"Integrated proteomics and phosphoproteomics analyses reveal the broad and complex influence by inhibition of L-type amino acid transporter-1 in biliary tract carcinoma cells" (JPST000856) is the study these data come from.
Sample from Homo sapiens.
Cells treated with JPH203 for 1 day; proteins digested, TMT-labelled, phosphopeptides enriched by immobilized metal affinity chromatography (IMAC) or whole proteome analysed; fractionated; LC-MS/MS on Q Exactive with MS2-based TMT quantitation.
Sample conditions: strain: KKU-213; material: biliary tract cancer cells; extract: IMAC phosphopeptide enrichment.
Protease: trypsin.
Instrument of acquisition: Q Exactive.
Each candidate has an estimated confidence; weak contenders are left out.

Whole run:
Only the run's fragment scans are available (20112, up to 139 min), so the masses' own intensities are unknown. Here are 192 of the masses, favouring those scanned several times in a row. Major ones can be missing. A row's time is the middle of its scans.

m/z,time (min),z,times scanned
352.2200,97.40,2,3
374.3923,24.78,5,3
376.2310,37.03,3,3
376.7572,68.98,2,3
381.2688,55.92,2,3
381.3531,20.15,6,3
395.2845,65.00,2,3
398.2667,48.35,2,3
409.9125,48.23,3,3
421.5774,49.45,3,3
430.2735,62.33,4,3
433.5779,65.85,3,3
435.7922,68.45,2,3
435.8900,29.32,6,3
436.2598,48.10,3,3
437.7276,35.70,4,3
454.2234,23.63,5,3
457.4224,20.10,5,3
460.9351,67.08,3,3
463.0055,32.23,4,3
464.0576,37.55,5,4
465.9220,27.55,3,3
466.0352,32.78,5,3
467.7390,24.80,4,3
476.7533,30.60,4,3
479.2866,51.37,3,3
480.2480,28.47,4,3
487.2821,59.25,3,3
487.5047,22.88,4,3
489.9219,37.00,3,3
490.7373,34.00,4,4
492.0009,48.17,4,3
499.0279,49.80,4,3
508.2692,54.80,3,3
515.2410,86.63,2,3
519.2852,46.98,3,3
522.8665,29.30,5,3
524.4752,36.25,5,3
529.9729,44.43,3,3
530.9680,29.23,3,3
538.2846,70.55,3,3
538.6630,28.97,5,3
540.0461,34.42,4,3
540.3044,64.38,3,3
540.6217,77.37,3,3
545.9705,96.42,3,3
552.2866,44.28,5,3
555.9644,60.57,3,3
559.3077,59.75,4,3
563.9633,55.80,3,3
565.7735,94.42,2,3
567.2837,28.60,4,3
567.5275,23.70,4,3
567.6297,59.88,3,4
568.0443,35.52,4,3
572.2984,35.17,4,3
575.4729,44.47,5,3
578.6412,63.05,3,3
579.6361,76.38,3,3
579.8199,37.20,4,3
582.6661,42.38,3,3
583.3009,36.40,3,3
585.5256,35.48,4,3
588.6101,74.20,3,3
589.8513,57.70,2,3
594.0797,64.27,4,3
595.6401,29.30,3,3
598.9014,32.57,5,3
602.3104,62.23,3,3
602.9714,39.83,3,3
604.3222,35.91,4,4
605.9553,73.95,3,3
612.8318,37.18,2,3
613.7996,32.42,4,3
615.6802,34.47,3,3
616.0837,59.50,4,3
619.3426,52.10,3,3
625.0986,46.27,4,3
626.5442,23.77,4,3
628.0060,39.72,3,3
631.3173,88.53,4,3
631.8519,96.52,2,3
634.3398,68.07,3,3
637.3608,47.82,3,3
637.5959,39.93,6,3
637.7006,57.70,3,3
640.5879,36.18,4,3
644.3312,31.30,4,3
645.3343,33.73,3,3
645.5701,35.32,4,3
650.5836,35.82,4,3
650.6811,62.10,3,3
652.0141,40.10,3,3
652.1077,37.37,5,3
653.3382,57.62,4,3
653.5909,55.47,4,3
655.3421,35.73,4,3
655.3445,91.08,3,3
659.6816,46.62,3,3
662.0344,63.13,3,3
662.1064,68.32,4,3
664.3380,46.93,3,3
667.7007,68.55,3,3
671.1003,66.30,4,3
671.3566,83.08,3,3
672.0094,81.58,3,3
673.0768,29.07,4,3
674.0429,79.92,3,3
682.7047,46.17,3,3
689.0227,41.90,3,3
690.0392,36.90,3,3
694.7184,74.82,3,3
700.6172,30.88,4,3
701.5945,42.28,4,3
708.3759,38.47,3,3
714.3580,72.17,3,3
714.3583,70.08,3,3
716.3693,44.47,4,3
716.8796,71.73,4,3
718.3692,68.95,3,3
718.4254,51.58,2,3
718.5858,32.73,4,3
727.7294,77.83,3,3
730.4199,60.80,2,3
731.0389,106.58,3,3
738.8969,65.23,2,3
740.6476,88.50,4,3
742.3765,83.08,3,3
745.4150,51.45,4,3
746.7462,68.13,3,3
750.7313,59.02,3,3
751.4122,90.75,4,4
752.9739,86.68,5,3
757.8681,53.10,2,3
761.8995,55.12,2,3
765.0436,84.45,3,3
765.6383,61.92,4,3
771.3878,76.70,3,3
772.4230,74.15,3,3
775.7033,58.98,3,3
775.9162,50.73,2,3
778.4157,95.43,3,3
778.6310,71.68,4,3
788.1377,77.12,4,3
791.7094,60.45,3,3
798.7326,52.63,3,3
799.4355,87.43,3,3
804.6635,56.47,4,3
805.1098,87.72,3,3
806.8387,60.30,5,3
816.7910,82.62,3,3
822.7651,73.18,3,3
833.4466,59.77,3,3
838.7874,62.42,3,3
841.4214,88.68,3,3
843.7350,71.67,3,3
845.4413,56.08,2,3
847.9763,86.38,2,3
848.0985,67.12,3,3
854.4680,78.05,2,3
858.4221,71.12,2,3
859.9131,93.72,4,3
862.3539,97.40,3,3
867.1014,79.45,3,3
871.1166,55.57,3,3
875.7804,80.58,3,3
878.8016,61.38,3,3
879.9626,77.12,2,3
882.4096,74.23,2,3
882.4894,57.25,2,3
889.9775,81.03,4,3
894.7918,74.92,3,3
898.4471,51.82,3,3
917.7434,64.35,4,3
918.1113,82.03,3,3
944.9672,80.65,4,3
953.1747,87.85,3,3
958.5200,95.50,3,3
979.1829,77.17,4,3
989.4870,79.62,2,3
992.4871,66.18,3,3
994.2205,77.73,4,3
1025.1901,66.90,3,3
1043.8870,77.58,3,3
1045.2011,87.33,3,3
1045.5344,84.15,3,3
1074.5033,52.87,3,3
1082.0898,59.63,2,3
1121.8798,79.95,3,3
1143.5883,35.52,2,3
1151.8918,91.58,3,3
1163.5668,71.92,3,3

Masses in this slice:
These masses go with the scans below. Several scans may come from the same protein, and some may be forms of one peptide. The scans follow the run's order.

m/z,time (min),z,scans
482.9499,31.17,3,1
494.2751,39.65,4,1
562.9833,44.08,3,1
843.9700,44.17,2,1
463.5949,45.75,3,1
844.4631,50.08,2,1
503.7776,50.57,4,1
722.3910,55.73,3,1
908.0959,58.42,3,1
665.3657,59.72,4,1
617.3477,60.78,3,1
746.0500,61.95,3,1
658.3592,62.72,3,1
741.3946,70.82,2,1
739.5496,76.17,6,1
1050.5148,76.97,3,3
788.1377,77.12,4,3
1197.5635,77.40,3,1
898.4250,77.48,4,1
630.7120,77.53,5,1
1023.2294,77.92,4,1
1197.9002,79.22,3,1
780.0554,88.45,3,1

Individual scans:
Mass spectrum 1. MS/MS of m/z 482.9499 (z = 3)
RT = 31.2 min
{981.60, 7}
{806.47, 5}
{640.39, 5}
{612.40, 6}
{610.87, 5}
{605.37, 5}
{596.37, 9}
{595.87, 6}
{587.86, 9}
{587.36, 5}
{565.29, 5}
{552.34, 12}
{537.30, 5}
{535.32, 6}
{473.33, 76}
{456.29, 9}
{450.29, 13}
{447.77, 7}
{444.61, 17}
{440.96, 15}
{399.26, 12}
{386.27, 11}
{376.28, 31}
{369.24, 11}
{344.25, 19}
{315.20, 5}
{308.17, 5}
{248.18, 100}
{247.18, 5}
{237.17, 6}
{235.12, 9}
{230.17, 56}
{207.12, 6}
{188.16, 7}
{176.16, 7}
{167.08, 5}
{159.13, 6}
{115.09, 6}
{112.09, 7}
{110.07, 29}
Shortlist: {"(tmt)-S(ph)RPRAPPK(tmt)": "30%", "something else": "70%"}
Source protein: Regulator of G-protein signaling 9 (RGS9, O75916), if the peptide is right
Peak assignments:
{981.60, 7} ?
{806.47, 5} ?
{640.39, 5} ?
{612.40, 6} ?
{610.87, 5} ?
{605.37, 5} ?
{596.37, 9} ?
{595.87, 6} ?
{587.86, 9} ?
{587.36, 5} ?
{565.29, 5} ?
{552.34, 12} b3-H3PO4
{537.30, 5} ?
{535.32, 6} ?
{473.33, 76} y2
{456.29, 9} y2-NH3
{450.29, 13} precursor-H3PO4(3+)
{447.77, 7} ?
{444.61, 17} ?
{440.96, 15} ?
{399.26, 12} y5(2+)
{386.27, 11} ?
{376.28, 31} y1
{369.24, 11} ?
{344.25, 19} ?
{315.20, 5} ?
{308.17, 5} ?
{248.18, 100} ?
{247.18, 5} ?
{237.17, 6} y2(2+)
{235.12, 9} ?
{230.17, 56} tag ion
{207.12, 6} ?
{188.16, 7} ?
{176.16, 7} ?
{167.08, 5} ?
{159.13, 6} ?
{115.09, 6} ?
{112.09, 7} imm R-NH3
{110.07, 29} ?

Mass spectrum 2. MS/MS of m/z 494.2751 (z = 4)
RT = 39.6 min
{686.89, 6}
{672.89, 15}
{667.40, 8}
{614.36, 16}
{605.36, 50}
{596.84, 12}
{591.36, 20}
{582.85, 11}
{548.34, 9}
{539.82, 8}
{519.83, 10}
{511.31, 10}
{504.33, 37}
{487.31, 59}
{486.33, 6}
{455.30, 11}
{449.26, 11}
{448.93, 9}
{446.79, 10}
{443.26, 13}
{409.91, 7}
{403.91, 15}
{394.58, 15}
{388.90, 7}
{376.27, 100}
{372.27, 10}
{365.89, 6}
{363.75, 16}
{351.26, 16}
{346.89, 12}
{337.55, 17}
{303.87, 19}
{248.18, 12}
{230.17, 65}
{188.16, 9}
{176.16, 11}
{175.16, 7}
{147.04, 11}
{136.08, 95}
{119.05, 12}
Shortlist: {"(tmt)-K(tmt)RPS(ph)EGNYQK(tmt)": "99%"}
Source protein: F-box/WD repeat-containing protein 11 (FBXW11, Q9UKB1)
Peak assignments:
{686.89, 6} b8-H3PO4(2+)
{672.89, 15} ?
{667.40, 8} y3
{614.36, 16} ?
{605.36, 50} b7-H3PO4(2+)
{596.84, 12} ?
{591.36, 20} ?
{582.85, 11} ?
{548.34, 9} b6-H3PO4(2+)
{539.82, 8} ?
{519.83, 10} b5-H3PO4(2+)
{511.31, 10} ?
{504.33, 37} y2
{487.31, 59} y2-NH3
{486.33, 6} y2-H2O
{455.30, 11} b4-H3PO4(2+)
{449.26, 11} ?
{448.93, 9} ?
{446.79, 10} ?
{443.26, 13} ?
{409.91, 7} ?
{403.91, 15} ?
{394.58, 15} ?
{388.90, 7} ?
{376.27, 100} y1
{372.27, 10} b2(2+)
{365.89, 6} ?
{363.75, 16} b2-NH3(2+)
{351.26, 16} ?
{346.89, 12} ?
{337.55, 17} ?
{303.87, 19} ?
{248.18, 12} ?
{230.17, 65} tag ion
{188.16, 9} ?
{176.16, 11} ?
{175.16, 7} ?
{147.04, 11} ?
{136.08, 95} imm Y
{119.05, 12} ?

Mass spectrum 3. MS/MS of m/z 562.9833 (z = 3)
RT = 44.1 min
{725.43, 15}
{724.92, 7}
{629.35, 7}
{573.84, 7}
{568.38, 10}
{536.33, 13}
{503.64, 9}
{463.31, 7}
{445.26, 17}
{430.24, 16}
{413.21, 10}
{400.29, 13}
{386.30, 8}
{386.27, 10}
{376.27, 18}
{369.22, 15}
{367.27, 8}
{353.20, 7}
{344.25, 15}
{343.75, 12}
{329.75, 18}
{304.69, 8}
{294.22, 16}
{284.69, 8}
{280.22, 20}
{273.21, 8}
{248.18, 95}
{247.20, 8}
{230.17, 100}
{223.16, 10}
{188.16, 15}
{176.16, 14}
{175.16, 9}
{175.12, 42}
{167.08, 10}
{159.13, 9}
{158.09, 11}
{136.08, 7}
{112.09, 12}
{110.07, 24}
Shortlist: {"(tmt)-K(tmt)VIY(ph)SQPSAR": "90%", "(tmt)-K(tmt)VIYS(ph)QPSAR": "10%"}
Source protein: Junctional adhesion molecule A (F11R, Q9Y624)
Peak assignments for the leading candidate:
{725.43, 15} ?
{724.92, 7} ?
{629.35, 7} b6(2+)
{573.84, 7} ?
{568.38, 10} ?
{536.33, 13} ?
{503.64, 9} ?
{463.31, 7} ?
{445.26, 17} ?
{430.24, 16} y4
{413.21, 10} y4-NH3
{400.29, 13} b3(2+)
{386.30, 8} ?
{386.27, 10} ?
{376.27, 18} ?
{369.22, 15} ?
{367.27, 8} ?
{353.20, 7} ?
{344.25, 15} ?
{343.75, 12} b2(2+)
{329.75, 18} ?
{304.69, 8} ?
{294.22, 16} b1(2+)
{284.69, 8} ?
{280.22, 20} ?
{273.21, 8} ?
{248.18, 95} ?
{247.20, 8} ?
{230.17, 100} tag ion
{223.16, 10} ?
{188.16, 15} ?
{176.16, 14} ?
{175.16, 9} ?
{175.12, 42} y1
{167.08, 10} ?
{159.13, 9} ?
{158.09, 11} y1-NH3
{136.08, 7} imm Y
{112.09, 12} imm R-NH3
{110.07, 24} ?

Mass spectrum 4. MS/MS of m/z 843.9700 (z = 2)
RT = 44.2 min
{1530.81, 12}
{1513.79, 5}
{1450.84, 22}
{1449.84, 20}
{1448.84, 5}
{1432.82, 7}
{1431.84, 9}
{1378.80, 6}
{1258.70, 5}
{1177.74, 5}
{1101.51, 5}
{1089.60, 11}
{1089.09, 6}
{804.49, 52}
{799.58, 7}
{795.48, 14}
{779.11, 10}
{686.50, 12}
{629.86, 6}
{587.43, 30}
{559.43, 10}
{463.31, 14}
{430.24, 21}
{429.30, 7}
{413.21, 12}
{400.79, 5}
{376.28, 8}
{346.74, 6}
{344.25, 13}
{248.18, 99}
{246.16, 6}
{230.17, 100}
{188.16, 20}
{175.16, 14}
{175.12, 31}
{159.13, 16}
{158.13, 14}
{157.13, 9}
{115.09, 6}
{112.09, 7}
Shortlist: {"(tmt)-K(tmt)VIY(ph)SQPSAR": "60%", "(tmt)-K(tmt)VIYS(ph)QPSAR": "35%"}
Source protein: Junctional adhesion molecule A (F11R, Q9Y624)
Peak assignments for the leading candidate:
{1530.81, 12} ?
{1513.79, 5} ?
{1450.84, 22} ?
{1449.84, 20} ?
{1448.84, 5} ?
{1432.82, 7} ?
{1431.84, 9} ?
{1378.80, 6} ?
{1258.70, 5} ?
{1177.74, 5} ?
{1101.51, 5} ?
{1089.60, 11} ?
{1089.09, 6} ?
{804.49, 52} ?
{799.58, 7} b3
{795.48, 14} ?
{779.11, 10} ?
{686.50, 12} b2
{629.86, 6} ?
{587.43, 30} b1
{559.43, 10} a1
{463.31, 14} ?
{430.24, 21} y4
{429.30, 7} ?
{413.21, 12} y4-NH3
{400.79, 5} ?
{376.28, 8} ?
{346.74, 6} ?
{344.25, 13} ?
{248.18, 99} ?
{246.16, 6} y2
{230.17, 100} tag ion
{188.16, 20} ?
{175.16, 14} ?
{175.12, 31} y1
{159.13, 16} ?
{158.13, 14} ?
{157.13, 9} ?
{115.09, 6} ?
{112.09, 7} imm R-NH3

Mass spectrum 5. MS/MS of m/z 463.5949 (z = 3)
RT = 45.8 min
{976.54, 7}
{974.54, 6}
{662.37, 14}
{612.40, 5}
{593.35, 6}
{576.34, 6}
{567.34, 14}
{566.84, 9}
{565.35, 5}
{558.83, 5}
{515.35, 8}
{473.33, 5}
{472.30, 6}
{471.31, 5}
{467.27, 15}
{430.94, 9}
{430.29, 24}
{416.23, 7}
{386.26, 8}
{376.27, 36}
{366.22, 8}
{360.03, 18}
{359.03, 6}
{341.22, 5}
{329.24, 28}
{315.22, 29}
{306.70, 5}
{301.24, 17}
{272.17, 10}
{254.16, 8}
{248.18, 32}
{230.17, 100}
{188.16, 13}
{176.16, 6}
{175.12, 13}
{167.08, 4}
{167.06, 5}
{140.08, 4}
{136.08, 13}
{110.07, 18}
Shortlist: {"(tmt)-VTYS(ph)PRK(tmt)": "98%"}
Source protein: Ubiquitin carboxyl-terminal hydrolase 47 (USP47, Q96K76)
Peak assignments:
{976.54, 7} ?
{974.54, 6} ?
{662.37, 14} b4-H3PO4
{612.40, 5} y3-NH3
{593.35, 6} b3
{576.34, 6} ?
{567.34, 14} ?
{566.84, 9} ?
{565.35, 5} a3
{558.83, 5} ?
{515.35, 8} y2-NH3
{473.33, 5} ?
{472.30, 6} ?
{471.31, 5} ?
{467.27, 15} ?
{430.94, 9} precursor-H3PO4(3+)
{430.29, 24} b2
{416.23, 7} ?
{386.26, 8} ?
{376.27, 36} y1
{366.22, 8} ?
{360.03, 18} ?
{359.03, 6} ?
{341.22, 5} ?
{329.24, 28} b1
{315.22, 29} y3(2+)
{306.70, 5} y3-NH3(2+)
{301.24, 17} a1
{272.17, 10} ?
{254.16, 8} ?
{248.18, 32} ?
{230.17, 100} tag ion
{188.16, 13} ?
{176.16, 6} ?
{175.12, 13} ?
{167.08, 4} ?
{167.06, 5} ?
{140.08, 4} ?
{136.08, 13} imm Y
{110.07, 18} ?

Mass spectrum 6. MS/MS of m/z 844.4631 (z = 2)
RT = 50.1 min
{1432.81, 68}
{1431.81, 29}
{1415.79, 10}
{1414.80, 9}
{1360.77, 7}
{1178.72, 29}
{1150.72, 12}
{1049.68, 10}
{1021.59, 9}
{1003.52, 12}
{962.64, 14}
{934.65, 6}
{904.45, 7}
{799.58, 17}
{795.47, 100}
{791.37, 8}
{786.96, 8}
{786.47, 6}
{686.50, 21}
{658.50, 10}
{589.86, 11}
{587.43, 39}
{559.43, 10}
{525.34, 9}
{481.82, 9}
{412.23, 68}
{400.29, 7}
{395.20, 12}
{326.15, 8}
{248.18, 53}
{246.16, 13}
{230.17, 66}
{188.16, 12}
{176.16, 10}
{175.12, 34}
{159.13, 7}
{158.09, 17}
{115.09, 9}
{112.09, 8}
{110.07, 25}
Shortlist: {"(tmt)-K(tmt)VIYSQ(deam)PS(ph)AR": "90%"}
Source protein: Junctional adhesion molecule A (F11R, Q9Y624)
Peak assignments:
{1432.81, 68} ?
{1431.81, 29} ?
{1415.79, 10} ?
{1414.80, 9} ?
{1360.77, 7} ?
{1178.72, 29} b6
{1150.72, 12} a6
{1049.68, 10} b5
{1021.59, 9} ?
{1003.52, 12} y9-H3PO4
{962.64, 14} b4
{934.65, 6} a4
{904.45, 7} y8-H3PO4
{799.58, 17} b3
{795.47, 100} precursor-H3PO4(2+)
{791.37, 8} y7-H3PO4
{786.96, 8} ?
{786.47, 6} ?
{686.50, 21} b2
{658.50, 10} a2
{589.86, 11} b6(2+)
{587.43, 39} b1
{559.43, 10} a1
{525.34, 9} b5(2+)
{481.82, 9} ?
{412.23, 68} y4-H3PO4
{400.29, 7} ?
{395.20, 12} ?
{326.15, 8} ?
{248.18, 53} ?
{246.16, 13} y2
{230.17, 66} tag ion
{188.16, 12} ?
{176.16, 10} ?
{175.12, 34} y1
{159.13, 7} ?
{158.09, 17} y1-NH3
{115.09, 9} ?
{112.09, 8} imm R-NH3
{110.07, 25} ?

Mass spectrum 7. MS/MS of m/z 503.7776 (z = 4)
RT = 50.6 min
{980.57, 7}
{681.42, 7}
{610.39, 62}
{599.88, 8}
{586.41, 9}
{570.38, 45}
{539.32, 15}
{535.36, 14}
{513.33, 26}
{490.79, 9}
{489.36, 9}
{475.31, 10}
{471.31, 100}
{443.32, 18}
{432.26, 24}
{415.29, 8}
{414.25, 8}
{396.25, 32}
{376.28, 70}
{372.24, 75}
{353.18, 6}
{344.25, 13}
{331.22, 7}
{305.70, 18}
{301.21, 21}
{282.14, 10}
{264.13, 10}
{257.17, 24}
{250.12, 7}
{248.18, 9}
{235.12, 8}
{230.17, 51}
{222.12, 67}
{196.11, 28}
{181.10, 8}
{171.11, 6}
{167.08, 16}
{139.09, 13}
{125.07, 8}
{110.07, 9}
Shortlist: {"(tmt)-AAVVTS(ph)PPPTTAPHK(tmt)": "85%", "something else": "15%"}
Source protein: Alpha-adducin (ADD1, P35611)
Peak assignments:
{980.57, 7} y7
{681.42, 7} y4
{610.39, 62} y3
{599.88, 8} ?
{586.41, 9} ?
{570.38, 45} b4
{539.32, 15} y8(2+)
{535.36, 14} ?
{513.33, 26} y2
{490.79, 9} y7(2+)
{489.36, 9} ?
{475.31, 10} ?
{471.31, 100} b3
{443.32, 18} a3
{432.26, 24} ?
{415.29, 8} ?
{414.25, 8} ?
{396.25, 32} ?
{376.28, 70} y1
{372.24, 75} b2
{353.18, 6} ?
{344.25, 13} a2
{331.22, 7} ?
{305.70, 18} y3(2+)
{301.21, 21} b1
{282.14, 10} ?
{264.13, 10} ?
{257.17, 24} y2(2+)
{250.12, 7} ?
{248.18, 9} ?
{235.12, 8} int. PH
{230.17, 51} tag ion
{222.12, 67} ?
{196.11, 28} ?
{181.10, 8} ?
{171.11, 6} int. AV
{167.08, 16} ?
{139.09, 13} ?
{125.07, 8} ?
{110.07, 9} imm H

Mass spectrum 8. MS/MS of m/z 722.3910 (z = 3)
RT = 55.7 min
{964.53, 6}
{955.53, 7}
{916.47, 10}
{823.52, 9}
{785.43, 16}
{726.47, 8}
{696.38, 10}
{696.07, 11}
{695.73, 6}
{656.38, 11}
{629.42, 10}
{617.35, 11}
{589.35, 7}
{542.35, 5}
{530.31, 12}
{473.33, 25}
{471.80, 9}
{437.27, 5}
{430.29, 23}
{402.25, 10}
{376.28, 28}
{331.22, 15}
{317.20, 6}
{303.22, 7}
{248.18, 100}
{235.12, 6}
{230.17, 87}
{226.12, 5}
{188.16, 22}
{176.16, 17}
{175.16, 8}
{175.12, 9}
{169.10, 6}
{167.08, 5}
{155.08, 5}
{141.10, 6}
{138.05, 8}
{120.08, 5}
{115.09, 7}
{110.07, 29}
Shortlist: {"(tmt)-TAQSPAMVGSPIRS(ph)PK(tmt)": "80%", "(tmt)-TAQSPAMVGS(ph)PIRSPK(tmt)": "15%"}
Source protein: Transcription initiation factor TFIID subunit 3 (TAF3, Q5VWG9)
Peak assignments for the leading candidate:
{964.53, 6} ?
{955.53, 7} ?
{916.47, 10} b7
{823.52, 9} ?
{785.43, 16} b6
{726.47, 8} ?
{696.38, 10} ?
{696.07, 11} ?
{695.73, 6} ?
{656.38, 11} ?
{629.42, 10} ?
{617.35, 11} b4
{589.35, 7} a4
{542.35, 5} y3-H3PO4
{530.31, 12} b3
{473.33, 25} y2
{471.80, 9} ?
{437.27, 5} ?
{430.29, 23} ?
{402.25, 10} b2
{376.28, 28} y1
{331.22, 15} b1
{317.20, 6} ?
{303.22, 7} a1
{248.18, 100} ?
{235.12, 6} ?
{230.17, 87} tag ion
{226.12, 5} ?
{188.16, 22} ?
{176.16, 17} ?
{175.16, 8} ?
{175.12, 9} ?
{169.10, 6} ?
{167.08, 5} ?
{155.08, 5} ?
{141.10, 6} ?
{138.05, 8} ?
{120.08, 5} ?
{115.09, 7} ?
{110.07, 29} ?

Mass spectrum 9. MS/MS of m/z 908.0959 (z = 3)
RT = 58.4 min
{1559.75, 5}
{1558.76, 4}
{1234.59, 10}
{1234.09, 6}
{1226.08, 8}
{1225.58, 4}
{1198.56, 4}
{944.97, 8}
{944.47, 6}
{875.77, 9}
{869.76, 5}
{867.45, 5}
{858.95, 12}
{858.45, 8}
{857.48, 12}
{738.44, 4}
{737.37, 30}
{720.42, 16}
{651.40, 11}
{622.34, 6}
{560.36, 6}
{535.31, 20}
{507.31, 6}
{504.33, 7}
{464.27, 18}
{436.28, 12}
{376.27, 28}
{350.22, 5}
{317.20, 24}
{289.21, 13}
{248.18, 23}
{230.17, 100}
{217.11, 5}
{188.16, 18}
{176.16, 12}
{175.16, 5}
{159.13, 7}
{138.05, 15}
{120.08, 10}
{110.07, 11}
Shortlist: {"(tmt)-SFASDGDSGTC(cam)S(ph)PLRHSFQK(tmt)": "40%", "(tmt)-SFASDGDS(ph)GTC(cam)SPLRHSFQK(tmt)": "30%", "(tmt)-SFASDGDSGTC(cam)SPLRHS(ph)FQK(tmt)": "20%", "(tmt)-SFASDGDSGT(ph)C(cam)SPLRHSFQK(tmt)": "10%"}
Source protein: Alpha-adducin (ADD1, P35611)
Peak assignments for the leading candidate:
{1559.75, 5} ?
{1558.76, 4} ?
{1234.59, 10} ?
{1234.09, 6} ?
{1226.08, 8} ?
{1225.58, 4} ?
{1198.56, 4} ?
{944.97, 8} y15-H3PO4(2+) M+1
{944.47, 6} y15-H3PO4(2+)
{875.77, 9} ?
{869.76, 5} ?
{867.45, 5} ?
{858.95, 12} y13-H3PO4(2+) M+1
{858.45, 8} y13-H3PO4(2+)
{857.48, 12} y5-H2O
{738.44, 4} y4
{737.37, 30} b5
{720.42, 16} y4-H2O
{651.40, 11} y3
{622.34, 6} b4
{560.36, 6} ?
{535.31, 20} b3
{507.31, 6} a3
{504.33, 7} y2
{464.27, 18} b2
{436.28, 12} a2
{376.27, 28} y1
{350.22, 5} ?
{317.20, 24} b1
{289.21, 13} a1
{248.18, 23} ?
{230.17, 100} tag ion
{217.11, 5} ?
{188.16, 18} ?
{176.16, 12} ?
{175.16, 5} ?
{159.13, 7} ?
{138.05, 15} ?
{120.08, 10} imm F
{110.07, 11} imm H

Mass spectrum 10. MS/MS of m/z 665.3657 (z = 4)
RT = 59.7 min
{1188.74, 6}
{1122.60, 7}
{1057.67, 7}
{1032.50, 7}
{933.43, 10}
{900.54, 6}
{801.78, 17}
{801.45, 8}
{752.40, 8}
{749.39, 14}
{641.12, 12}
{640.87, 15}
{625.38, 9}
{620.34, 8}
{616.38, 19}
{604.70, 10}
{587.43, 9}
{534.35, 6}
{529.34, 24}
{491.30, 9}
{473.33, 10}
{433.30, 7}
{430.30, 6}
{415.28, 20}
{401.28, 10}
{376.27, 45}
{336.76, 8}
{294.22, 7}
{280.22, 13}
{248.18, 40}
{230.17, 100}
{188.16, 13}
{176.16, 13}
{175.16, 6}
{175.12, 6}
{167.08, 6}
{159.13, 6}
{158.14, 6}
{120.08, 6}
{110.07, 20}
Shortlist: {"(tmt)-K(tmt)IEIDNK(tmt)VS(ph)DEEDK(tmt)": "99%"}
Source protein: Centromere protein C (CENPC, Q03188)
Peak assignments:
{1188.74, 6} ?
{1122.60, 7} ?
{1057.67, 7} b5
{1032.50, 7} y7-H3PO4
{933.43, 10} y6-H3PO4
{900.54, 6} ?
{801.78, 17} ?
{801.45, 8} ?
{752.40, 8} y9-H3PO4(2+)
{749.39, 14} y4
{641.12, 12} precursor-H3PO4(4+) M+1
{640.87, 15} precursor-H3PO4(4+)
{625.38, 9} ?
{620.34, 8} y3
{616.38, 19} ?
{604.70, 10} ?
{587.43, 9} b1
{534.35, 6} ?
{529.34, 24} b5(2+)
{491.30, 9} y2
{473.33, 10} ?
{433.30, 7} ?
{430.30, 6} ?
{415.28, 20} b3(2+)
{401.28, 10} ?
{376.27, 45} y1
{336.76, 8} ?
{294.22, 7} b1(2+)
{280.22, 13} ?
{248.18, 40} ?
{230.17, 100} tag ion
{188.16, 13} ?
{176.16, 13} ?
{175.16, 6} ?
{175.12, 6} ?
{167.08, 6} ?
{159.13, 6} ?
{158.14, 6} ?
{120.08, 6} ?
{110.07, 20} ?

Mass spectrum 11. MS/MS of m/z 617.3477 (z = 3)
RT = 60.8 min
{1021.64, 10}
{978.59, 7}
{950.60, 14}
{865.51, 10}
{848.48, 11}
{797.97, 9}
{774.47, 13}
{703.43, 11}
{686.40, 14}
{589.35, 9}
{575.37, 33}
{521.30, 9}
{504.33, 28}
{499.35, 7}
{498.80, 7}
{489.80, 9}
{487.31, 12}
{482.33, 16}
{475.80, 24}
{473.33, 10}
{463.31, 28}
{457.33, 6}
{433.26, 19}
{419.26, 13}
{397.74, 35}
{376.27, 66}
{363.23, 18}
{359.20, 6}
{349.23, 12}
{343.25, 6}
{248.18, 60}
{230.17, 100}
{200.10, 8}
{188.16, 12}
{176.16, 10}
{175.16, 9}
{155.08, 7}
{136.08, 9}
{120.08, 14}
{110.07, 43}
Shortlist: {"(tmt)-LRPES(ph)ALAQAQK(tmt)": "99%"}
Source protein: Mitochondrial import receptor subunit TOM70 (TOMM70, O94826)
Peak assignments:
{1021.64, 10} ?
{978.59, 7} b7-H3PO4
{950.60, 14} ?
{865.51, 10} b6-H3PO4
{848.48, 11} ?
{797.97, 9} ?
{774.47, 13} y5
{703.43, 11} y4
{686.40, 14} y4-NH3
{589.35, 9} b9-H3PO4(2+)
{575.37, 33} y3
{521.30, 9} ?
{504.33, 28} y2
{499.35, 7} b2
{498.80, 7} ?
{489.80, 9} b7-H3PO4(2+)
{487.31, 12} y2-NH3
{482.33, 16} b2-NH3
{475.80, 24} ?
{473.33, 10} ?
{463.31, 28} ?
{457.33, 6} ?
{433.26, 19} b6-H3PO4(2+)
{419.26, 13} ?
{397.74, 35} b5-H3PO4(2+)
{376.27, 66} y1
{363.23, 18} b4(2+)
{359.20, 6} ?
{349.23, 12} ?
{343.25, 6} b1
{248.18, 60} ?
{230.17, 100} tag ion
{200.10, 8} int. AQ
{188.16, 12} ?
{176.16, 10} ?
{175.16, 9} ?
{155.08, 7} ?
{136.08, 9} ?
{120.08, 14} ?
{110.07, 43} ?

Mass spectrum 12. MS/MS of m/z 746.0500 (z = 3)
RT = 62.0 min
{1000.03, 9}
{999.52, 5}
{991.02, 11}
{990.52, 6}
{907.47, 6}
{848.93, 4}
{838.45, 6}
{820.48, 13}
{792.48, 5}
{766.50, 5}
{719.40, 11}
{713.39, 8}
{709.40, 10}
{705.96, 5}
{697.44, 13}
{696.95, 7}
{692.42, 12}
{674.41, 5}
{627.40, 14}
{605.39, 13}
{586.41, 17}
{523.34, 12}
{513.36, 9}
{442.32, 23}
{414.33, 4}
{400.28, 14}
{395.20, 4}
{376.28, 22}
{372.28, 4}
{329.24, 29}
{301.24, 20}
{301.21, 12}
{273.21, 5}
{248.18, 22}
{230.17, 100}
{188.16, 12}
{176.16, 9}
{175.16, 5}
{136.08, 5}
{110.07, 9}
Shortlist: {"(tmt)-VIYSQPSARS(ph)EGEFK(tmt)": "80%", "(tmt)-VIYSQPS(ph)ARSEGEFK(tmt)": "15%"}
Source protein: Junctional adhesion molecule A (F11R, Q9Y624)
Peak assignments for the leading candidate:
{1000.03, 9} ?
{999.52, 5} ?
{991.02, 11} ?
{990.52, 6} ?
{907.47, 6} y6-H3PO4
{848.93, 4} y13-H3PO4(2+)
{838.45, 6} y5
{820.48, 13} b5
{792.48, 5} a5
{766.50, 5} ?
{719.40, 11} ?
{713.39, 8} precursor-H3PO4(3+)
{709.40, 10} ?
{705.96, 5} ?
{697.44, 13} ?
{696.95, 7} ?
{692.42, 12} b4
{674.41, 5} b4-H2O
{627.40, 14} ?
{605.39, 13} b3
{586.41, 17} ?
{523.34, 12} y2
{513.36, 9} ?
{442.32, 23} b2
{414.33, 4} a2
{400.28, 14} ?
{395.20, 4} ?
{376.28, 22} y1
{372.28, 4} ?
{329.24, 29} b1
{301.24, 20} a1
{301.21, 12} ?
{273.21, 5} ?
{248.18, 22} ?
{230.17, 100} tag ion
{188.16, 12} ?
{176.16, 9} ?
{175.16, 5} ?
{136.08, 5} imm Y
{110.07, 9} ?

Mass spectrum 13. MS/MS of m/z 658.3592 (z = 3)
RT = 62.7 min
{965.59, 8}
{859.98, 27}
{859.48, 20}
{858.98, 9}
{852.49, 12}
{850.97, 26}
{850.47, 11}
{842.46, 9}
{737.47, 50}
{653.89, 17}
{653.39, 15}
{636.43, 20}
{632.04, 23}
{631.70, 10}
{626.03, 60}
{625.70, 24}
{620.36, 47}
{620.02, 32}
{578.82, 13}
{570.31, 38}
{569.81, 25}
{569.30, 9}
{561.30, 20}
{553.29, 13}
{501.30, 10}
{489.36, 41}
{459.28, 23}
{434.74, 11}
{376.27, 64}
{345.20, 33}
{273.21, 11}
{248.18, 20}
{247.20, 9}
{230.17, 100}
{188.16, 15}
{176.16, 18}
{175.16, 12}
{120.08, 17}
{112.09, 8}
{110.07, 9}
Shortlist: {"(tmt)-DRS(ph)PSRLDTFLK(tmt)": "98%"}
Source protein: Centrosomal protein of 135 kDa (CEP135, Q66GS9)
Peak assignments:
{965.59, 8} y6
{859.98, 27} ?
{859.48, 20} ?
{858.98, 9} ?
{852.49, 12} ?
{850.97, 26} ?
{850.47, 11} ?
{842.46, 9} ?
{737.47, 50} y4
{653.89, 17} y9(2+) M+1
{653.39, 15} y9(2+)
{636.43, 20} y3
{632.04, 23} ?
{631.70, 10} ?
{626.03, 60} ?
{625.70, 24} precursor-H3PO4(3+)
{620.36, 47} ?
{620.02, 32} ?
{578.82, 13} ?
{570.31, 38} b3-H3PO4
{569.81, 25} b8-H3PO4(2+)
{569.30, 9} int. PSRLD
{561.30, 20} ?
{553.29, 13} ?
{501.30, 10} b2
{489.36, 41} y2
{459.28, 23} ?
{434.74, 11} ?
{376.27, 64} y1
{345.20, 33} b1
{273.21, 11} ?
{248.18, 20} ?
{247.20, 9} ?
{230.17, 100} tag ion
{188.16, 15} ?
{176.16, 18} ?
{175.16, 12} ?
{120.08, 17} imm F
{112.09, 8} imm R-NH3
{110.07, 9} ?

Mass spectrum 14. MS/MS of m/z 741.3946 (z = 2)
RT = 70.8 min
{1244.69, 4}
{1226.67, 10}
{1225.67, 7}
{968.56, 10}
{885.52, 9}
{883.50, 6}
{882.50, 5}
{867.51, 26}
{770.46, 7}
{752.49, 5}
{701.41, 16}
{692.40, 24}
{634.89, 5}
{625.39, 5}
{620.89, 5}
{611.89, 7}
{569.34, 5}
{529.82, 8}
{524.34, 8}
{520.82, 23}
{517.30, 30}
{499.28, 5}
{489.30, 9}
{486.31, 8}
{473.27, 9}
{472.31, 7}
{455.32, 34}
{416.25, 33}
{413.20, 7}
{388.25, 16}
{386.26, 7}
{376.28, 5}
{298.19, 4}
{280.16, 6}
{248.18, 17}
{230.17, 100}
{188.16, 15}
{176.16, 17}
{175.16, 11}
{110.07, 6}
Shortlist: {"(tmt)-WTPK(tmt)S(ph)PLD": "99%"}
Source protein: Sentrin-specific protease 3 (SENP3, Q9H4L4)
Peak assignments:
{1244.69, 4} ?
{1226.67, 10} ?
{1225.67, 7} ?
{968.56, 10} y7-H3PO4
{885.52, 9} ?
{883.50, 6} ?
{882.50, 5} ?
{867.51, 26} y6-H3PO4
{770.46, 7} y5-H3PO4
{752.49, 5} ?
{701.41, 16} ?
{692.40, 24} precursor-H3PO4(2+)
{634.89, 5} ?
{625.39, 5} ?
{620.89, 5} ?
{611.89, 7} ?
{569.34, 5} b6-H3PO4(2+)
{529.82, 8} ?
{524.34, 8} ?
{520.82, 23} b5-H3PO4(2+)
{517.30, 30} b2
{499.28, 5} b2-H2O
{489.30, 9} a2
{486.31, 8} b4(2+)
{473.27, 9} ?
{472.31, 7} ?
{455.32, 34} ?
{416.25, 33} b1
{413.20, 7} y4-H3PO4
{388.25, 16} a1
{386.26, 7} ?
{376.28, 5} ?
{298.19, 4} ?
{280.16, 6} ?
{248.18, 17} ?
{230.17, 100} tag ion
{188.16, 15} ?
{176.16, 17} ?
{175.16, 11} ?
{110.07, 6} ?

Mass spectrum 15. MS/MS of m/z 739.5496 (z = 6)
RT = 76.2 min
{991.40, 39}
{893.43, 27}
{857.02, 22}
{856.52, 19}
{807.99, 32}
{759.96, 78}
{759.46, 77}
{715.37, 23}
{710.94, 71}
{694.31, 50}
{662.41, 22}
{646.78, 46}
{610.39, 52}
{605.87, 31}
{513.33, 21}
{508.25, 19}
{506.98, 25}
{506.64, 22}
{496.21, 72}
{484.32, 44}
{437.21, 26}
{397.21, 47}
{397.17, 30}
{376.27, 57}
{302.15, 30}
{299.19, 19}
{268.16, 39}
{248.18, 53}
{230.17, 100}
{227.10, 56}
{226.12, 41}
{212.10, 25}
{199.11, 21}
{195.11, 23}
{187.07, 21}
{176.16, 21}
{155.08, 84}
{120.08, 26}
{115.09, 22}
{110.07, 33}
Shortlist: {"(tmt)-S(ph)PSHSGEPFGLPGLEPEPGGPQAGEPPPPLAGDK(tmt)PHK(tmt)": "85%", "something else": "15%"}
Source protein: Zinc finger protein 48 (ZNF48, Q96MX3)
Peak assignments:
{991.40, 39} b7
{893.43, 27} b7-H3PO4
{857.02, 22} y12(2+) M+1
{856.52, 19} y12(2+)
{807.99, 32} y11(2+)
{759.96, 78} y10(2+) M+1
{759.46, 77} y10(2+)
{715.37, 23} ?
{710.94, 71} y9(2+)
{694.31, 50} b11-H2O(2+)
{662.41, 22} y8(2+)
{646.78, 46} b10(2+)
{610.39, 52} y3
{605.87, 31} y7(2+)
{513.33, 21} y2
{508.25, 19} int. PGGPQA
{506.98, 25} y10(3+) M+1
{506.64, 22} y10(3+)
{496.21, 72} b7(2+)
{484.32, 44} y4(2+)
{437.21, 26} int. PGGPQ
{397.21, 47} int. PGLE
{397.17, 30} b1
{376.27, 57} y1
{302.15, 30} int. PFG
{299.19, 19} ?
{268.16, 39} int. GLP
{248.18, 53} ?
{230.17, 100} tag ion
{227.10, 56} int. EP
{226.12, 41} int. PQ
{212.10, 25} int. PGG
{199.11, 21} int. EP-CO
{195.11, 23} int. PP
{187.07, 21} int. GE
{176.16, 21} ?
{155.08, 84} int. PG
{120.08, 26} imm F
{115.09, 22} ?
{110.07, 33} imm H

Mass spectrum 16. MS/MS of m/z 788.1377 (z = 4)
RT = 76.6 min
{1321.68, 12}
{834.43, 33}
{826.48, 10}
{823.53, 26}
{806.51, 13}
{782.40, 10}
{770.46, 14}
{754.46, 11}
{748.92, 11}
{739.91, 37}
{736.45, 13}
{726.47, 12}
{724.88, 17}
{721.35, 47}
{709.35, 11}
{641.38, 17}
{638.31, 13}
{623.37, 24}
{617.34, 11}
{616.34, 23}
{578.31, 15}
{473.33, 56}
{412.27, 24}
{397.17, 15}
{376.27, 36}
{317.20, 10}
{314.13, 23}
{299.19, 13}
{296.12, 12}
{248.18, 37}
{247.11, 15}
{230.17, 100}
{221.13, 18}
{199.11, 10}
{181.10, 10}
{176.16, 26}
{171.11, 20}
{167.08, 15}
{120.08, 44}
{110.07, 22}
Shortlist: {"(tmt)-S(ph)LQTLPTDSSTFDTDTFC(cam)PPRPK(tmt)": "90%"}
Source protein: Mitochondrial dynamics protein MIEF1 (MIEF1, Q9NQG6)
Peak assignments:
{1321.68, 12} ?
{834.43, 33} b5-H2O
{826.48, 10} ?
{823.53, 26} y5
{806.51, 13} y5-NH3
{782.40, 10} ?
{770.46, 14} ?
{754.46, 11} b5-H3PO4
{748.92, 11} ?
{739.91, 37} ?
{736.45, 13} ?
{726.47, 12} y4
{724.88, 17} ?
{721.35, 47} b4-H2O
{709.35, 11} ?
{641.38, 17} b4-H3PO4
{638.31, 13} b3
{623.37, 24} ?
{617.34, 11} ?
{616.34, 23} y8(2+)
{578.31, 15} ?
{473.33, 56} y2
{412.27, 24} y5(2+)
{397.17, 15} b1
{376.27, 36} y1
{317.20, 10} ?
{314.13, 23} int. PTD
{299.19, 13} ?
{296.12, 12} int. PTD-H2O
{248.18, 37} ?
{247.11, 15} ?
{230.17, 100} tag ion
{221.13, 18} ?
{199.11, 10} int. PT
{181.10, 10} int. PT-H2O
{176.16, 26} ?
{171.11, 20} int. PT-CO
{167.08, 15} ?
{120.08, 44} imm F
{110.07, 22} ?

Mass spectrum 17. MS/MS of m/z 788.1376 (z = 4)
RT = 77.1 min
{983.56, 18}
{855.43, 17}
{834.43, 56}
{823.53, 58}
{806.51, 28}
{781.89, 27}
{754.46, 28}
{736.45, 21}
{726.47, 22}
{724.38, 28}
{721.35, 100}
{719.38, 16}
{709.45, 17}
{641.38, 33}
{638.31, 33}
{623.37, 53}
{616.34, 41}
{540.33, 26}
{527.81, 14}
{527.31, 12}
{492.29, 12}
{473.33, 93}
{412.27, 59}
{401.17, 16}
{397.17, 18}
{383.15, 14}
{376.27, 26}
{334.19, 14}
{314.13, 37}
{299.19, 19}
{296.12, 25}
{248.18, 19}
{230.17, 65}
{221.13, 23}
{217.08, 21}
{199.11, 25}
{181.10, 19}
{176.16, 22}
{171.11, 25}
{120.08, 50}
The same precursor as scan 16. Shared peaks include scan 16's b1, b3, y1, y2, y5, y5(2+) and y8(2+).
Shortlist: {"(tmt)-S(ph)LQTLPTDSSTFDTDTFC(cam)PPRPK(tmt)": "99%"}
Source protein: Mitochondrial dynamics protein MIEF1 (MIEF1, Q9NQG6)
Peak assignments:
{983.56, 18} y6
{855.43, 17} y12(2+)
{834.43, 56} b5-H2O
{823.53, 58} y5
{806.51, 28} y5-NH3
{781.89, 27} y11(2+)
{754.46, 28} b5-H3PO4
{736.45, 21} ?
{726.47, 22} ?
{724.38, 28} y10(2+)
{721.35, 100} b4-H2O
{719.38, 16} ?
{709.45, 17} y4-NH3
{641.38, 33} b4-H3PO4
{638.31, 33} b3
{623.37, 53} ?
{616.34, 41} y8(2+)
{540.33, 26} b3-H3PO4
{527.81, 14} ?
{527.31, 12} ?
{492.29, 12} y6(2+)
{473.33, 93} y2
{412.27, 59} y5(2+)
{401.17, 16} int. PTDS
{397.17, 18} b1
{383.15, 14} ?
{376.27, 26} y1
{334.19, 14} ?
{314.13, 37} int. PTD
{299.19, 19} ?
{296.12, 25} int. PTD-H2O
{248.18, 19} ?
{230.17, 65} tag ion
{221.13, 23} ?
{217.08, 21} int. TD
{199.11, 25} int. PT
{181.10, 19} int. PT-H2O
{176.16, 22} ?
{171.11, 25} int. PT-CO
{120.08, 50} imm F

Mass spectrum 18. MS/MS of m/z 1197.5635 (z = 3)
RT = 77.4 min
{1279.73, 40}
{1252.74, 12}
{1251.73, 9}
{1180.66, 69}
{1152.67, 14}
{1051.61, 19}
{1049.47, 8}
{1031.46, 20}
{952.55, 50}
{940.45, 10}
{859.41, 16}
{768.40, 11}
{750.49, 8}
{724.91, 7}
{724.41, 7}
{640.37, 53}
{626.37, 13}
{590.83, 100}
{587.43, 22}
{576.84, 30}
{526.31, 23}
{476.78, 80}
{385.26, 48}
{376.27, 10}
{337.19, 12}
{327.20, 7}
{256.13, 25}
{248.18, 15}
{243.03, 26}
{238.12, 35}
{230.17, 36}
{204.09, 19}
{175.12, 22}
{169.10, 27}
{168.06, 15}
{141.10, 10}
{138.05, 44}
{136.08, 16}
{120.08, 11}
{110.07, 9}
Shortlist: {"(tmt)-K(tmt)YSDVEVPASVTGYSFASDGDSGTC(cam)S(ph)PLR": "65%", "(tmt)-K(tmt)YSDVEVPASVTGYSFASDGDS(ph)GTC(cam)SPLR": "15%", "(tmt)-K(tmt)YSDVEVPASVTGYSFASDGDSGT(ph)C(cam)SPLR": "5%"}
Source protein: Alpha-adducin (ADD1, P35611)
Peak assignments for the leading candidate:
{1279.73, 40} b7
{1252.74, 12} a7 M+1
{1251.73, 9} a7
{1180.66, 69} b6
{1152.67, 14} a6
{1051.61, 19} b5
{1049.47, 8} ?
{1031.46, 20} y10-H3PO4
{952.55, 50} b4
{940.45, 10} ?
{859.41, 16} y8-H3PO4
{768.40, 11} ?
{750.49, 8} b2
{724.91, 7} b9(2+) M+1
{724.41, 7} b9(2+)
{640.37, 53} b7(2+)
{626.37, 13} ?
{590.83, 100} b6(2+)
{587.43, 22} b1
{576.84, 30} ?
{526.31, 23} b5(2+)
{476.78, 80} b4(2+)
{385.26, 48} y3
{376.27, 10} ?
{337.19, 12} ?
{327.20, 7} ?
{256.13, 25} int. PAS
{248.18, 15} ?
{243.03, 26} ?
{238.12, 35} int. PAS-H2O
{230.17, 36} tag ion
{204.09, 19} ?
{175.12, 22} y1
{169.10, 27} int. PA
{168.06, 15} ?
{141.10, 10} int. PA-CO
{138.05, 44} ?
{136.08, 16} imm Y
{120.08, 11} imm F
{110.07, 9} ?

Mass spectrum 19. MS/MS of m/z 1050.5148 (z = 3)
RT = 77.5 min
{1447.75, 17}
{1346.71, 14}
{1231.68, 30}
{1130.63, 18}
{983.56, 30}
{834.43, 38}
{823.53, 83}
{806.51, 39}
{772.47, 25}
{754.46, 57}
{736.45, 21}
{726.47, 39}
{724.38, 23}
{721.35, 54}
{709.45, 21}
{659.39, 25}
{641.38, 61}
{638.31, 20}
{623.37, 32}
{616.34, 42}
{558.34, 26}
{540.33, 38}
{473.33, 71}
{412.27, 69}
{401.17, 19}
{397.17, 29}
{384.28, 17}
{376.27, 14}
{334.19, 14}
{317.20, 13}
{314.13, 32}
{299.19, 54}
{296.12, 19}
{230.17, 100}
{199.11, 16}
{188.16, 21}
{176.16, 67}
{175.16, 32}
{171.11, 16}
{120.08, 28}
The same neutral mass as scan 16, at another charge. Recurring here: that scan's b1, b3, y1, y2, y5, y5(2+) and y8(2+).
Shortlist: {"(tmt)-S(ph)LQTLPTDSSTFDTDTFC(cam)PPRPK(tmt)": "85%", "something else": "15%"}
Source protein: Mitochondrial dynamics protein MIEF1 (MIEF1, Q9NQG6)
Peak assignments:
{1447.75, 17} y10
{1346.71, 14} y9
{1231.68, 30} y8
{1130.63, 18} y7
{983.56, 30} y6
{834.43, 38} b5-H2O
{823.53, 83} y5
{806.51, 39} y5-NH3
{772.47, 25} ?
{754.46, 57} b5-H3PO4
{736.45, 21} ?
{726.47, 39} ?
{724.38, 23} y10(2+)
{721.35, 54} b4-H2O
{709.45, 21} y4-NH3
{659.39, 25} ?
{641.38, 61} b4-H3PO4
{638.31, 20} b3
{623.37, 32} ?
{616.34, 42} y8(2+)
{558.34, 26} ?
{540.33, 38} b3-H3PO4
{473.33, 71} y2
{412.27, 69} y5(2+)
{401.17, 19} int. PTDS
{397.17, 29} b1
{384.28, 17} ?
{376.27, 14} y1
{334.19, 14} ?
{317.20, 13} ?
{314.13, 32} int. PTD
{299.19, 54} ?
{296.12, 19} int. PTD-H2O
{230.17, 100} tag ion
{199.11, 16} int. PT
{188.16, 21} ?
{176.16, 67} ?
{175.16, 32} ?
{171.11, 16} int. PT-CO
{120.08, 28} imm F

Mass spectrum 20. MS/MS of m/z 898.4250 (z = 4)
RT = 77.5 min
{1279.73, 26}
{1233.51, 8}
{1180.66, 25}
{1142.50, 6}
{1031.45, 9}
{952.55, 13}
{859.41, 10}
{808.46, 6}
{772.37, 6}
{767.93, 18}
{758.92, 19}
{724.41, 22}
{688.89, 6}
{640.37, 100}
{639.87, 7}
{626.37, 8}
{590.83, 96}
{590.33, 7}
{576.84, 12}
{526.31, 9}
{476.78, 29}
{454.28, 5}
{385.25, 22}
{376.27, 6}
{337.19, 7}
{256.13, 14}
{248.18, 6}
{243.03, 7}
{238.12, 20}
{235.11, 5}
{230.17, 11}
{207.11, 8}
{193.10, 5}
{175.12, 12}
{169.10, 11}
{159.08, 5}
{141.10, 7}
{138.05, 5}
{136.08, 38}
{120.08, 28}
Shortlist: {"(tmt)-K(tmt)YSDVEVPASVTGYSFASDGDSGTC(cam)S(ph)PLR": "95%"}
Source protein: Alpha-adducin (ADD1, P35611)
Peak assignments:
{1279.73, 26} b7
{1233.51, 8} y12-H3PO4
{1180.66, 25} b6
{1142.50, 6} ?
{1031.45, 9} y10-H3PO4
{952.55, 13} b4
{859.41, 10} y8-H3PO4
{808.46, 6} b11-H2O(2+)
{772.37, 6} y7-H3PO4
{767.93, 18} b10(2+)
{758.92, 19} b10-H2O(2+)
{724.41, 22} b9(2+)
{688.89, 6} b8(2+)
{640.37, 100} b7(2+)
{639.87, 7} ?
{626.37, 8} ?
{590.83, 96} b6(2+)
{590.33, 7} ?
{576.84, 12} ?
{526.31, 9} b5(2+)
{476.78, 29} b4(2+)
{454.28, 5} y4-H3PO4
{385.25, 22} y3
{376.27, 6} ?
{337.19, 7} ?
{256.13, 14} int. PAS
{248.18, 6} ?
{243.03, 7} ?
{238.12, 20} int. PAS-H2O
{235.11, 5} int. SF
{230.17, 11} tag ion
{207.11, 8} int. SF-CO
{193.10, 5} ?
{175.12, 12} y1
{169.10, 11} int. PA
{159.08, 5} int. AS
{141.10, 7} int. PA-CO
{138.05, 5} ?
{136.08, 38} imm Y
{120.08, 28} imm F

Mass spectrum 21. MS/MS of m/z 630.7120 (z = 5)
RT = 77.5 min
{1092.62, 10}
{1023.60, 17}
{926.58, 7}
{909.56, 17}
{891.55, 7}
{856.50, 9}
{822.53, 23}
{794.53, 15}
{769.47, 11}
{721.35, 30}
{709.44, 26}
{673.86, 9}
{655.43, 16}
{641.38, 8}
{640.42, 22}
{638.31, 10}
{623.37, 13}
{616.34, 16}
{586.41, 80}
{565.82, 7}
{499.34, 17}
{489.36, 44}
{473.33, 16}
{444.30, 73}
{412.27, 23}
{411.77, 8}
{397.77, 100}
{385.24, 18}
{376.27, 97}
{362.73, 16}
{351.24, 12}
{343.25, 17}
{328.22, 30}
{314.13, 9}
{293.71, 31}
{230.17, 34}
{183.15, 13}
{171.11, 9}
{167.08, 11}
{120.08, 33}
The same neutral mass as scan 19, at another charge and at about the same time. The peaks in common include that scan's b3, y1, y2, y5(2+) and y8(2+).
Shortlist: {"(tmt)-S(ph)LQTLPTDSSTFDTDTFC(cam)PPRPK(tmt)": "85%", "something else": "15%"}
Source protein: Mitochondrial dynamics protein MIEF1 (MIEF1, Q9NQG6)
Peak assignments:
{1092.62, 10} ?
{1023.60, 17} ?
{926.58, 7} ?
{909.56, 17} ?
{891.55, 7} ?
{856.50, 9} ?
{822.53, 23} ?
{794.53, 15} ?
{769.47, 11} ?
{721.35, 30} b4-H2O
{709.44, 26} ?
{673.86, 9} y9(2+)
{655.43, 16} ?
{641.38, 8} b4-H3PO4
{640.42, 22} ?
{638.31, 10} b3
{623.37, 13} ?
{616.34, 16} y8(2+)
{586.41, 80} ?
{565.82, 7} y7(2+)
{499.34, 17} ?
{489.36, 44} ?
{473.33, 16} y2
{444.30, 73} ?
{412.27, 23} y5(2+)
{411.77, 8} ?
{397.77, 100} ?
{385.24, 18} ?
{376.27, 97} y1
{362.73, 16} ?
{351.24, 12} ?
{343.25, 17} ?
{328.22, 30} ?
{314.13, 9} int. PTD
{293.71, 31} ?
{230.17, 34} tag ion
{183.15, 13} ?
{171.11, 9} ?
{167.08, 11} ?
{120.08, 33} imm F

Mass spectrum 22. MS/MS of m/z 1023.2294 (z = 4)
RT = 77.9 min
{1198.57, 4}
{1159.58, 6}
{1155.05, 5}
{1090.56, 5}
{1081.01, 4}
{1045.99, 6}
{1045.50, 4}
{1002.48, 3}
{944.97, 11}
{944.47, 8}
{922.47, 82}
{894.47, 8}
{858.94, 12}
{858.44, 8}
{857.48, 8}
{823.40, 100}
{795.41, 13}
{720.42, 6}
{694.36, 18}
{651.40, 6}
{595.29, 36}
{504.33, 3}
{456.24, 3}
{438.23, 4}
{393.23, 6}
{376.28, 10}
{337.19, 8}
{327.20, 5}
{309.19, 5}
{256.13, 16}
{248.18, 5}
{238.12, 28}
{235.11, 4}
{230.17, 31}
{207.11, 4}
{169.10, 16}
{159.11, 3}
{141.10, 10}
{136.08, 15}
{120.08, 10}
Shortlist: {"(tmt)-YSDVEVPASVTGYSFASDGDSGTC(cam)SPLRHS(ph)FQK(tmt)": "65%", "(tmt)-YSDVEVPASVTGYSFASDGDSGTC(cam)S(ph)PLRHSFQK(tmt)": "10%", "(tmt)-YSDVEVPASVTGYSFASDGDS(ph)GTC(cam)SPLRHSFQK(tmt)": "5%", "something else": "20%"}
Source protein: Alpha-adducin (ADD1, P35611)
Peak assignments for the leading candidate:
{1198.57, 4} ?
{1159.58, 6} b9-H2O
{1155.05, 5} ?
{1090.56, 5} b8
{1081.01, 4} y18-H3PO4(2+)
{1045.99, 6} y17-H3PO4(2+) M+1
{1045.50, 4} y17-H3PO4(2+)
{1002.48, 3} ?
{944.97, 11} y15-H3PO4(2+) M+1
{944.47, 8} y15-H3PO4(2+)
{922.47, 82} b6
{894.47, 8} a6
{858.94, 12} y13-H3PO4(2+) M+1
{858.44, 8} y13-H3PO4(2+)
{857.48, 8} y5-H3PO4
{823.40, 100} b5
{795.41, 13} a5
{720.42, 6} y4-H3PO4
{694.36, 18} b4
{651.40, 6} y3
{595.29, 36} b3
{504.33, 3} y2
{456.24, 3} int. PASVT
{438.23, 4} ?
{393.23, 6} b1
{376.28, 10} y1
{337.19, 8} ?
{327.20, 5} ?
{309.19, 5} ?
{256.13, 16} int. PAS
{248.18, 5} ?
{238.12, 28} int. PAS-H2O
{235.11, 4} int. SF
{230.17, 31} tag ion
{207.11, 4} int. SF-CO
{169.10, 16} int. PA
{159.11, 3} ?
{141.10, 10} int. PA-CO
{136.08, 15} imm Y
{120.08, 10} imm F

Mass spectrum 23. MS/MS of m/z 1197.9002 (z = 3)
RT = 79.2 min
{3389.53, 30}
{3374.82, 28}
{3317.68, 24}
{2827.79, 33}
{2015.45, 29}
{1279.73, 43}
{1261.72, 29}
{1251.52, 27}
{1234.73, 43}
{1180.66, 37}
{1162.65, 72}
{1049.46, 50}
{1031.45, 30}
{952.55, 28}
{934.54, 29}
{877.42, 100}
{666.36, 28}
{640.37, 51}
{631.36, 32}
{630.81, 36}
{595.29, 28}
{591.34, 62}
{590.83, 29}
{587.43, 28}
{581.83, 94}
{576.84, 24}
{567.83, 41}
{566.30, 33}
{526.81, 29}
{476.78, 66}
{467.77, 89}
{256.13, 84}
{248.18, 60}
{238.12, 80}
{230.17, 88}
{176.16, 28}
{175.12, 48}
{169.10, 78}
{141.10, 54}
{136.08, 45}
Shortlist: {"(tmt)-K(tmt)YSDVEVPAS(ph)VTGYSFASDGDSGTC(cam)SPLR as its M+1 isotope": "35%", "(tmt)-K(tmt)YSDVEVPASVTGYS(ph)FASDGDSGTC(cam)SPLR as its M+1 isotope": "20%", "(tmt)-K(tmt)YSDVEVPASVT(ph)GYSFASDGDSGTC(cam)SPLR as its M+1 isotope": "20%", "(tmt)-K(tmt)YS(ph)DVEVPASVTGYSFASDGDSGTC(cam)SPLR as its M+1 isotope": "10%", "something else": "15%"}
Source protein: Alpha-adducin (ADD1, P35611)
Peak assignments for the leading candidate:
{3389.53, 30} ?
{3374.82, 28} ?
{3317.68, 24} ?
{2827.79, 33} ?
{2015.45, 29} ?
{1279.73, 43} b7
{1261.72, 29} b7-H2O
{1251.52, 27} y12
{1234.73, 43} ?
{1180.66, 37} b6
{1162.65, 72} b6-H2O
{1049.46, 50} y10
{1031.45, 30} y10-H2O
{952.55, 28} b4
{934.54, 29} b4-H2O
{877.42, 100} y8
{666.36, 28} ?
{640.37, 51} b7(2+)
{631.36, 32} b7-H2O(2+)
{630.81, 36} ?
{595.29, 28} ?
{591.34, 62} b6(2+) M+1
{590.83, 29} b6(2+)
{587.43, 28} b1
{581.83, 94} b6-H2O(2+)
{576.84, 24} ?
{567.83, 41} ?
{566.30, 33} ?
{526.81, 29} ?
{476.78, 66} b4(2+)
{467.77, 89} b4-H2O(2+)
{256.13, 84} ?
{248.18, 60} ?
{238.12, 80} ?
{230.17, 88} tag ion
{176.16, 28} ?
{175.12, 48} y1
{169.10, 78} int. PA
{141.10, 54} int. PA-CO
{136.08, 45} imm Y

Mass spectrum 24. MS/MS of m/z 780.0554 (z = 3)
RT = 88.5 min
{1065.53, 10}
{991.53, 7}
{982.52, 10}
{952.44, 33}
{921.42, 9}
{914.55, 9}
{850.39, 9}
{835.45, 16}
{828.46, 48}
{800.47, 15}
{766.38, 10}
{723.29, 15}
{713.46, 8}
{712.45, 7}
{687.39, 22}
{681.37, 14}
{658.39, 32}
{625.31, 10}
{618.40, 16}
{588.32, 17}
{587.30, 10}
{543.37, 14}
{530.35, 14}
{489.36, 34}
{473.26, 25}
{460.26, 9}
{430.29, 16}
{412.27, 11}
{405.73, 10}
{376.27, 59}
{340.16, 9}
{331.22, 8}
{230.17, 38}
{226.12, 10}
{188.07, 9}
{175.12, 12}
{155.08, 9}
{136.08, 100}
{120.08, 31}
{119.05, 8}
Shortlist: {"(tmt)-TVLDT(ph)SYALIGETVNNYR": "50%", "(tmt)-TVLDTS(ph)YALIGETVNNYR": "45%"}
Source protein: Centromere protein C (CENPC, Q03188)
Peak assignments for the leading candidate:
{1065.53, 10} y9
{991.53, 7} b7-H3PO4
{982.52, 10} ?
{952.44, 33} y8
{921.42, 9} ?
{914.55, 9} ?
{850.39, 9} ?
{835.45, 16} ?
{828.46, 48} b6-H3PO4
{800.47, 15} ?
{766.38, 10} y6
{723.29, 15} ?
{713.46, 8} ?
{712.45, 7} ?
{687.39, 22} ?
{681.37, 14} ?
{658.39, 32} b4
{625.31, 10} ?
{618.40, 16} ?
{588.32, 17} ?
{587.30, 10} ?
{543.37, 14} b3
{530.35, 14} ?
{489.36, 34} ?
{473.26, 25} ?
{460.26, 9} ?
{430.29, 16} b2
{412.27, 11} b2-H2O
{405.73, 10} ?
{376.27, 59} ?
{340.16, 9} ?
{331.22, 8} b1
{230.17, 38} tag ion
{226.12, 10} ?
{188.07, 9} ?
{175.12, 12} y1
{155.08, 9} ?
{136.08, 100} imm Y
{120.08, 31} ?
{119.05, 8} ?

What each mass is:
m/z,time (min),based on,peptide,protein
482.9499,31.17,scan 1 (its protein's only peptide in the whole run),(tmt)-S(ph)RPRAPPK(tmt) (only a guess),"RGS9, if the peptide is right (rests on one peptide)"
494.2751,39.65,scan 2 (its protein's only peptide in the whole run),(tmt)-K(tmt)RPS(ph)EGNYQK(tmt),FBXW11 (rests on one peptide)
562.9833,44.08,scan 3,(tmt)-K(tmt)VIY(ph)SQPSAR (site uncertain),F11R
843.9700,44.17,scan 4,(tmt)-K(tmt)VIY(ph)SQPSAR (site uncertain),F11R
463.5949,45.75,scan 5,(tmt)-VTYS(ph)PRK(tmt),USP47
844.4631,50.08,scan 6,(tmt)-K(tmt)VIYSQ(deam)PS(ph)AR,F11R
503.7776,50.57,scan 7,(tmt)-AAVVTS(ph)PPPTTAPHK(tmt),ADD1
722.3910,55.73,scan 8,(tmt)-TAQSPAMVGSPIRS(ph)PK(tmt) (site uncertain),TAF3
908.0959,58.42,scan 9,(tmt)-SFASDGDSGTC(cam)S(ph)PLRHSFQK(tmt) (site uncertain),ADD1
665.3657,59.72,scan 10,(tmt)-K(tmt)IEIDNK(tmt)VS(ph)DEEDK(tmt),CENPC
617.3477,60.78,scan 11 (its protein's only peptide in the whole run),(tmt)-LRPES(ph)ALAQAQK(tmt),TOMM70 (rests on one peptide)
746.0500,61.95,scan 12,(tmt)-VIYSQPSARS(ph)EGEFK(tmt) (site uncertain),F11R
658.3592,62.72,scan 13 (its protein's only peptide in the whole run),(tmt)-DRS(ph)PSRLDTFLK(tmt),CEP135 (rests on one peptide)
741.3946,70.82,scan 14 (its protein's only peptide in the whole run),(tmt)-WTPK(tmt)S(ph)PLD,SENP3 (rests on one peptide)
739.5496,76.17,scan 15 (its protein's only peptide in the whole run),(tmt)-S(ph)PSHSGEPFGLPGLEPEPGGPQAGEPPPPLAGDK(tmt)PHK(tmt),ZNF48 (rests on one peptide)
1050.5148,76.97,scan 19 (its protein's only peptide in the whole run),(tmt)-S(ph)LQTLPTDSSTFDTDTFC(cam)PPRPK(tmt),MIEF1 (rests on one peptide)
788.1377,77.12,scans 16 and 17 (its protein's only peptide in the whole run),(tmt)-S(ph)LQTLPTDSSTFDTDTFC(cam)PPRPK(tmt),MIEF1 (rests on one peptide)
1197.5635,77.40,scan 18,(tmt)-K(tmt)YSDVEVPASVTGYSFASDGDSGTC(cam)S(ph)PLR (site uncertain),ADD1
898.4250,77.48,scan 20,(tmt)-K(tmt)YSDVEVPASVTGYSFASDGDSGTC(cam)S(ph)PLR,ADD1
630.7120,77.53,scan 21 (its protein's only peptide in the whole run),(tmt)-S(ph)LQTLPTDSSTFDTDTFC(cam)PPRPK(tmt),MIEF1 (rests on one peptide)
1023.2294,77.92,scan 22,(tmt)-YSDVEVPASVTGYSFASDGDSGTC(cam)SPLRHS(ph)FQK(tmt) (site uncertain),ADD1
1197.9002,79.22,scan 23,(tmt)-K(tmt)YSDVEVPAS(ph)VTGYSFASDGDSGTC(cam)SPLR as its M+1 isotope (site uncertain),ADD1
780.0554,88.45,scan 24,(tmt)-TVLDT(ph)SYALIGETVNNYR (site uncertain),CENPC

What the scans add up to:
- Scans 3, 4, 6 and 12: 2 peptides of Junctional adhesion molecule A (F11R, Q9Y624). These scans cover residues 277-292 of its 299 residues.
- Scans 7, 9, 18, 20, 22 and 23: 4 peptides of Alpha-adducin (ADD1, P35611). These scans cover residues 7-21 and 406-439 of its 737 residues.
- Scans 10 and 24: 2 peptides of Centromere protein C (CENPC, Q03188). These scans cover residues 217-230 and 379-396 of its 943 residues.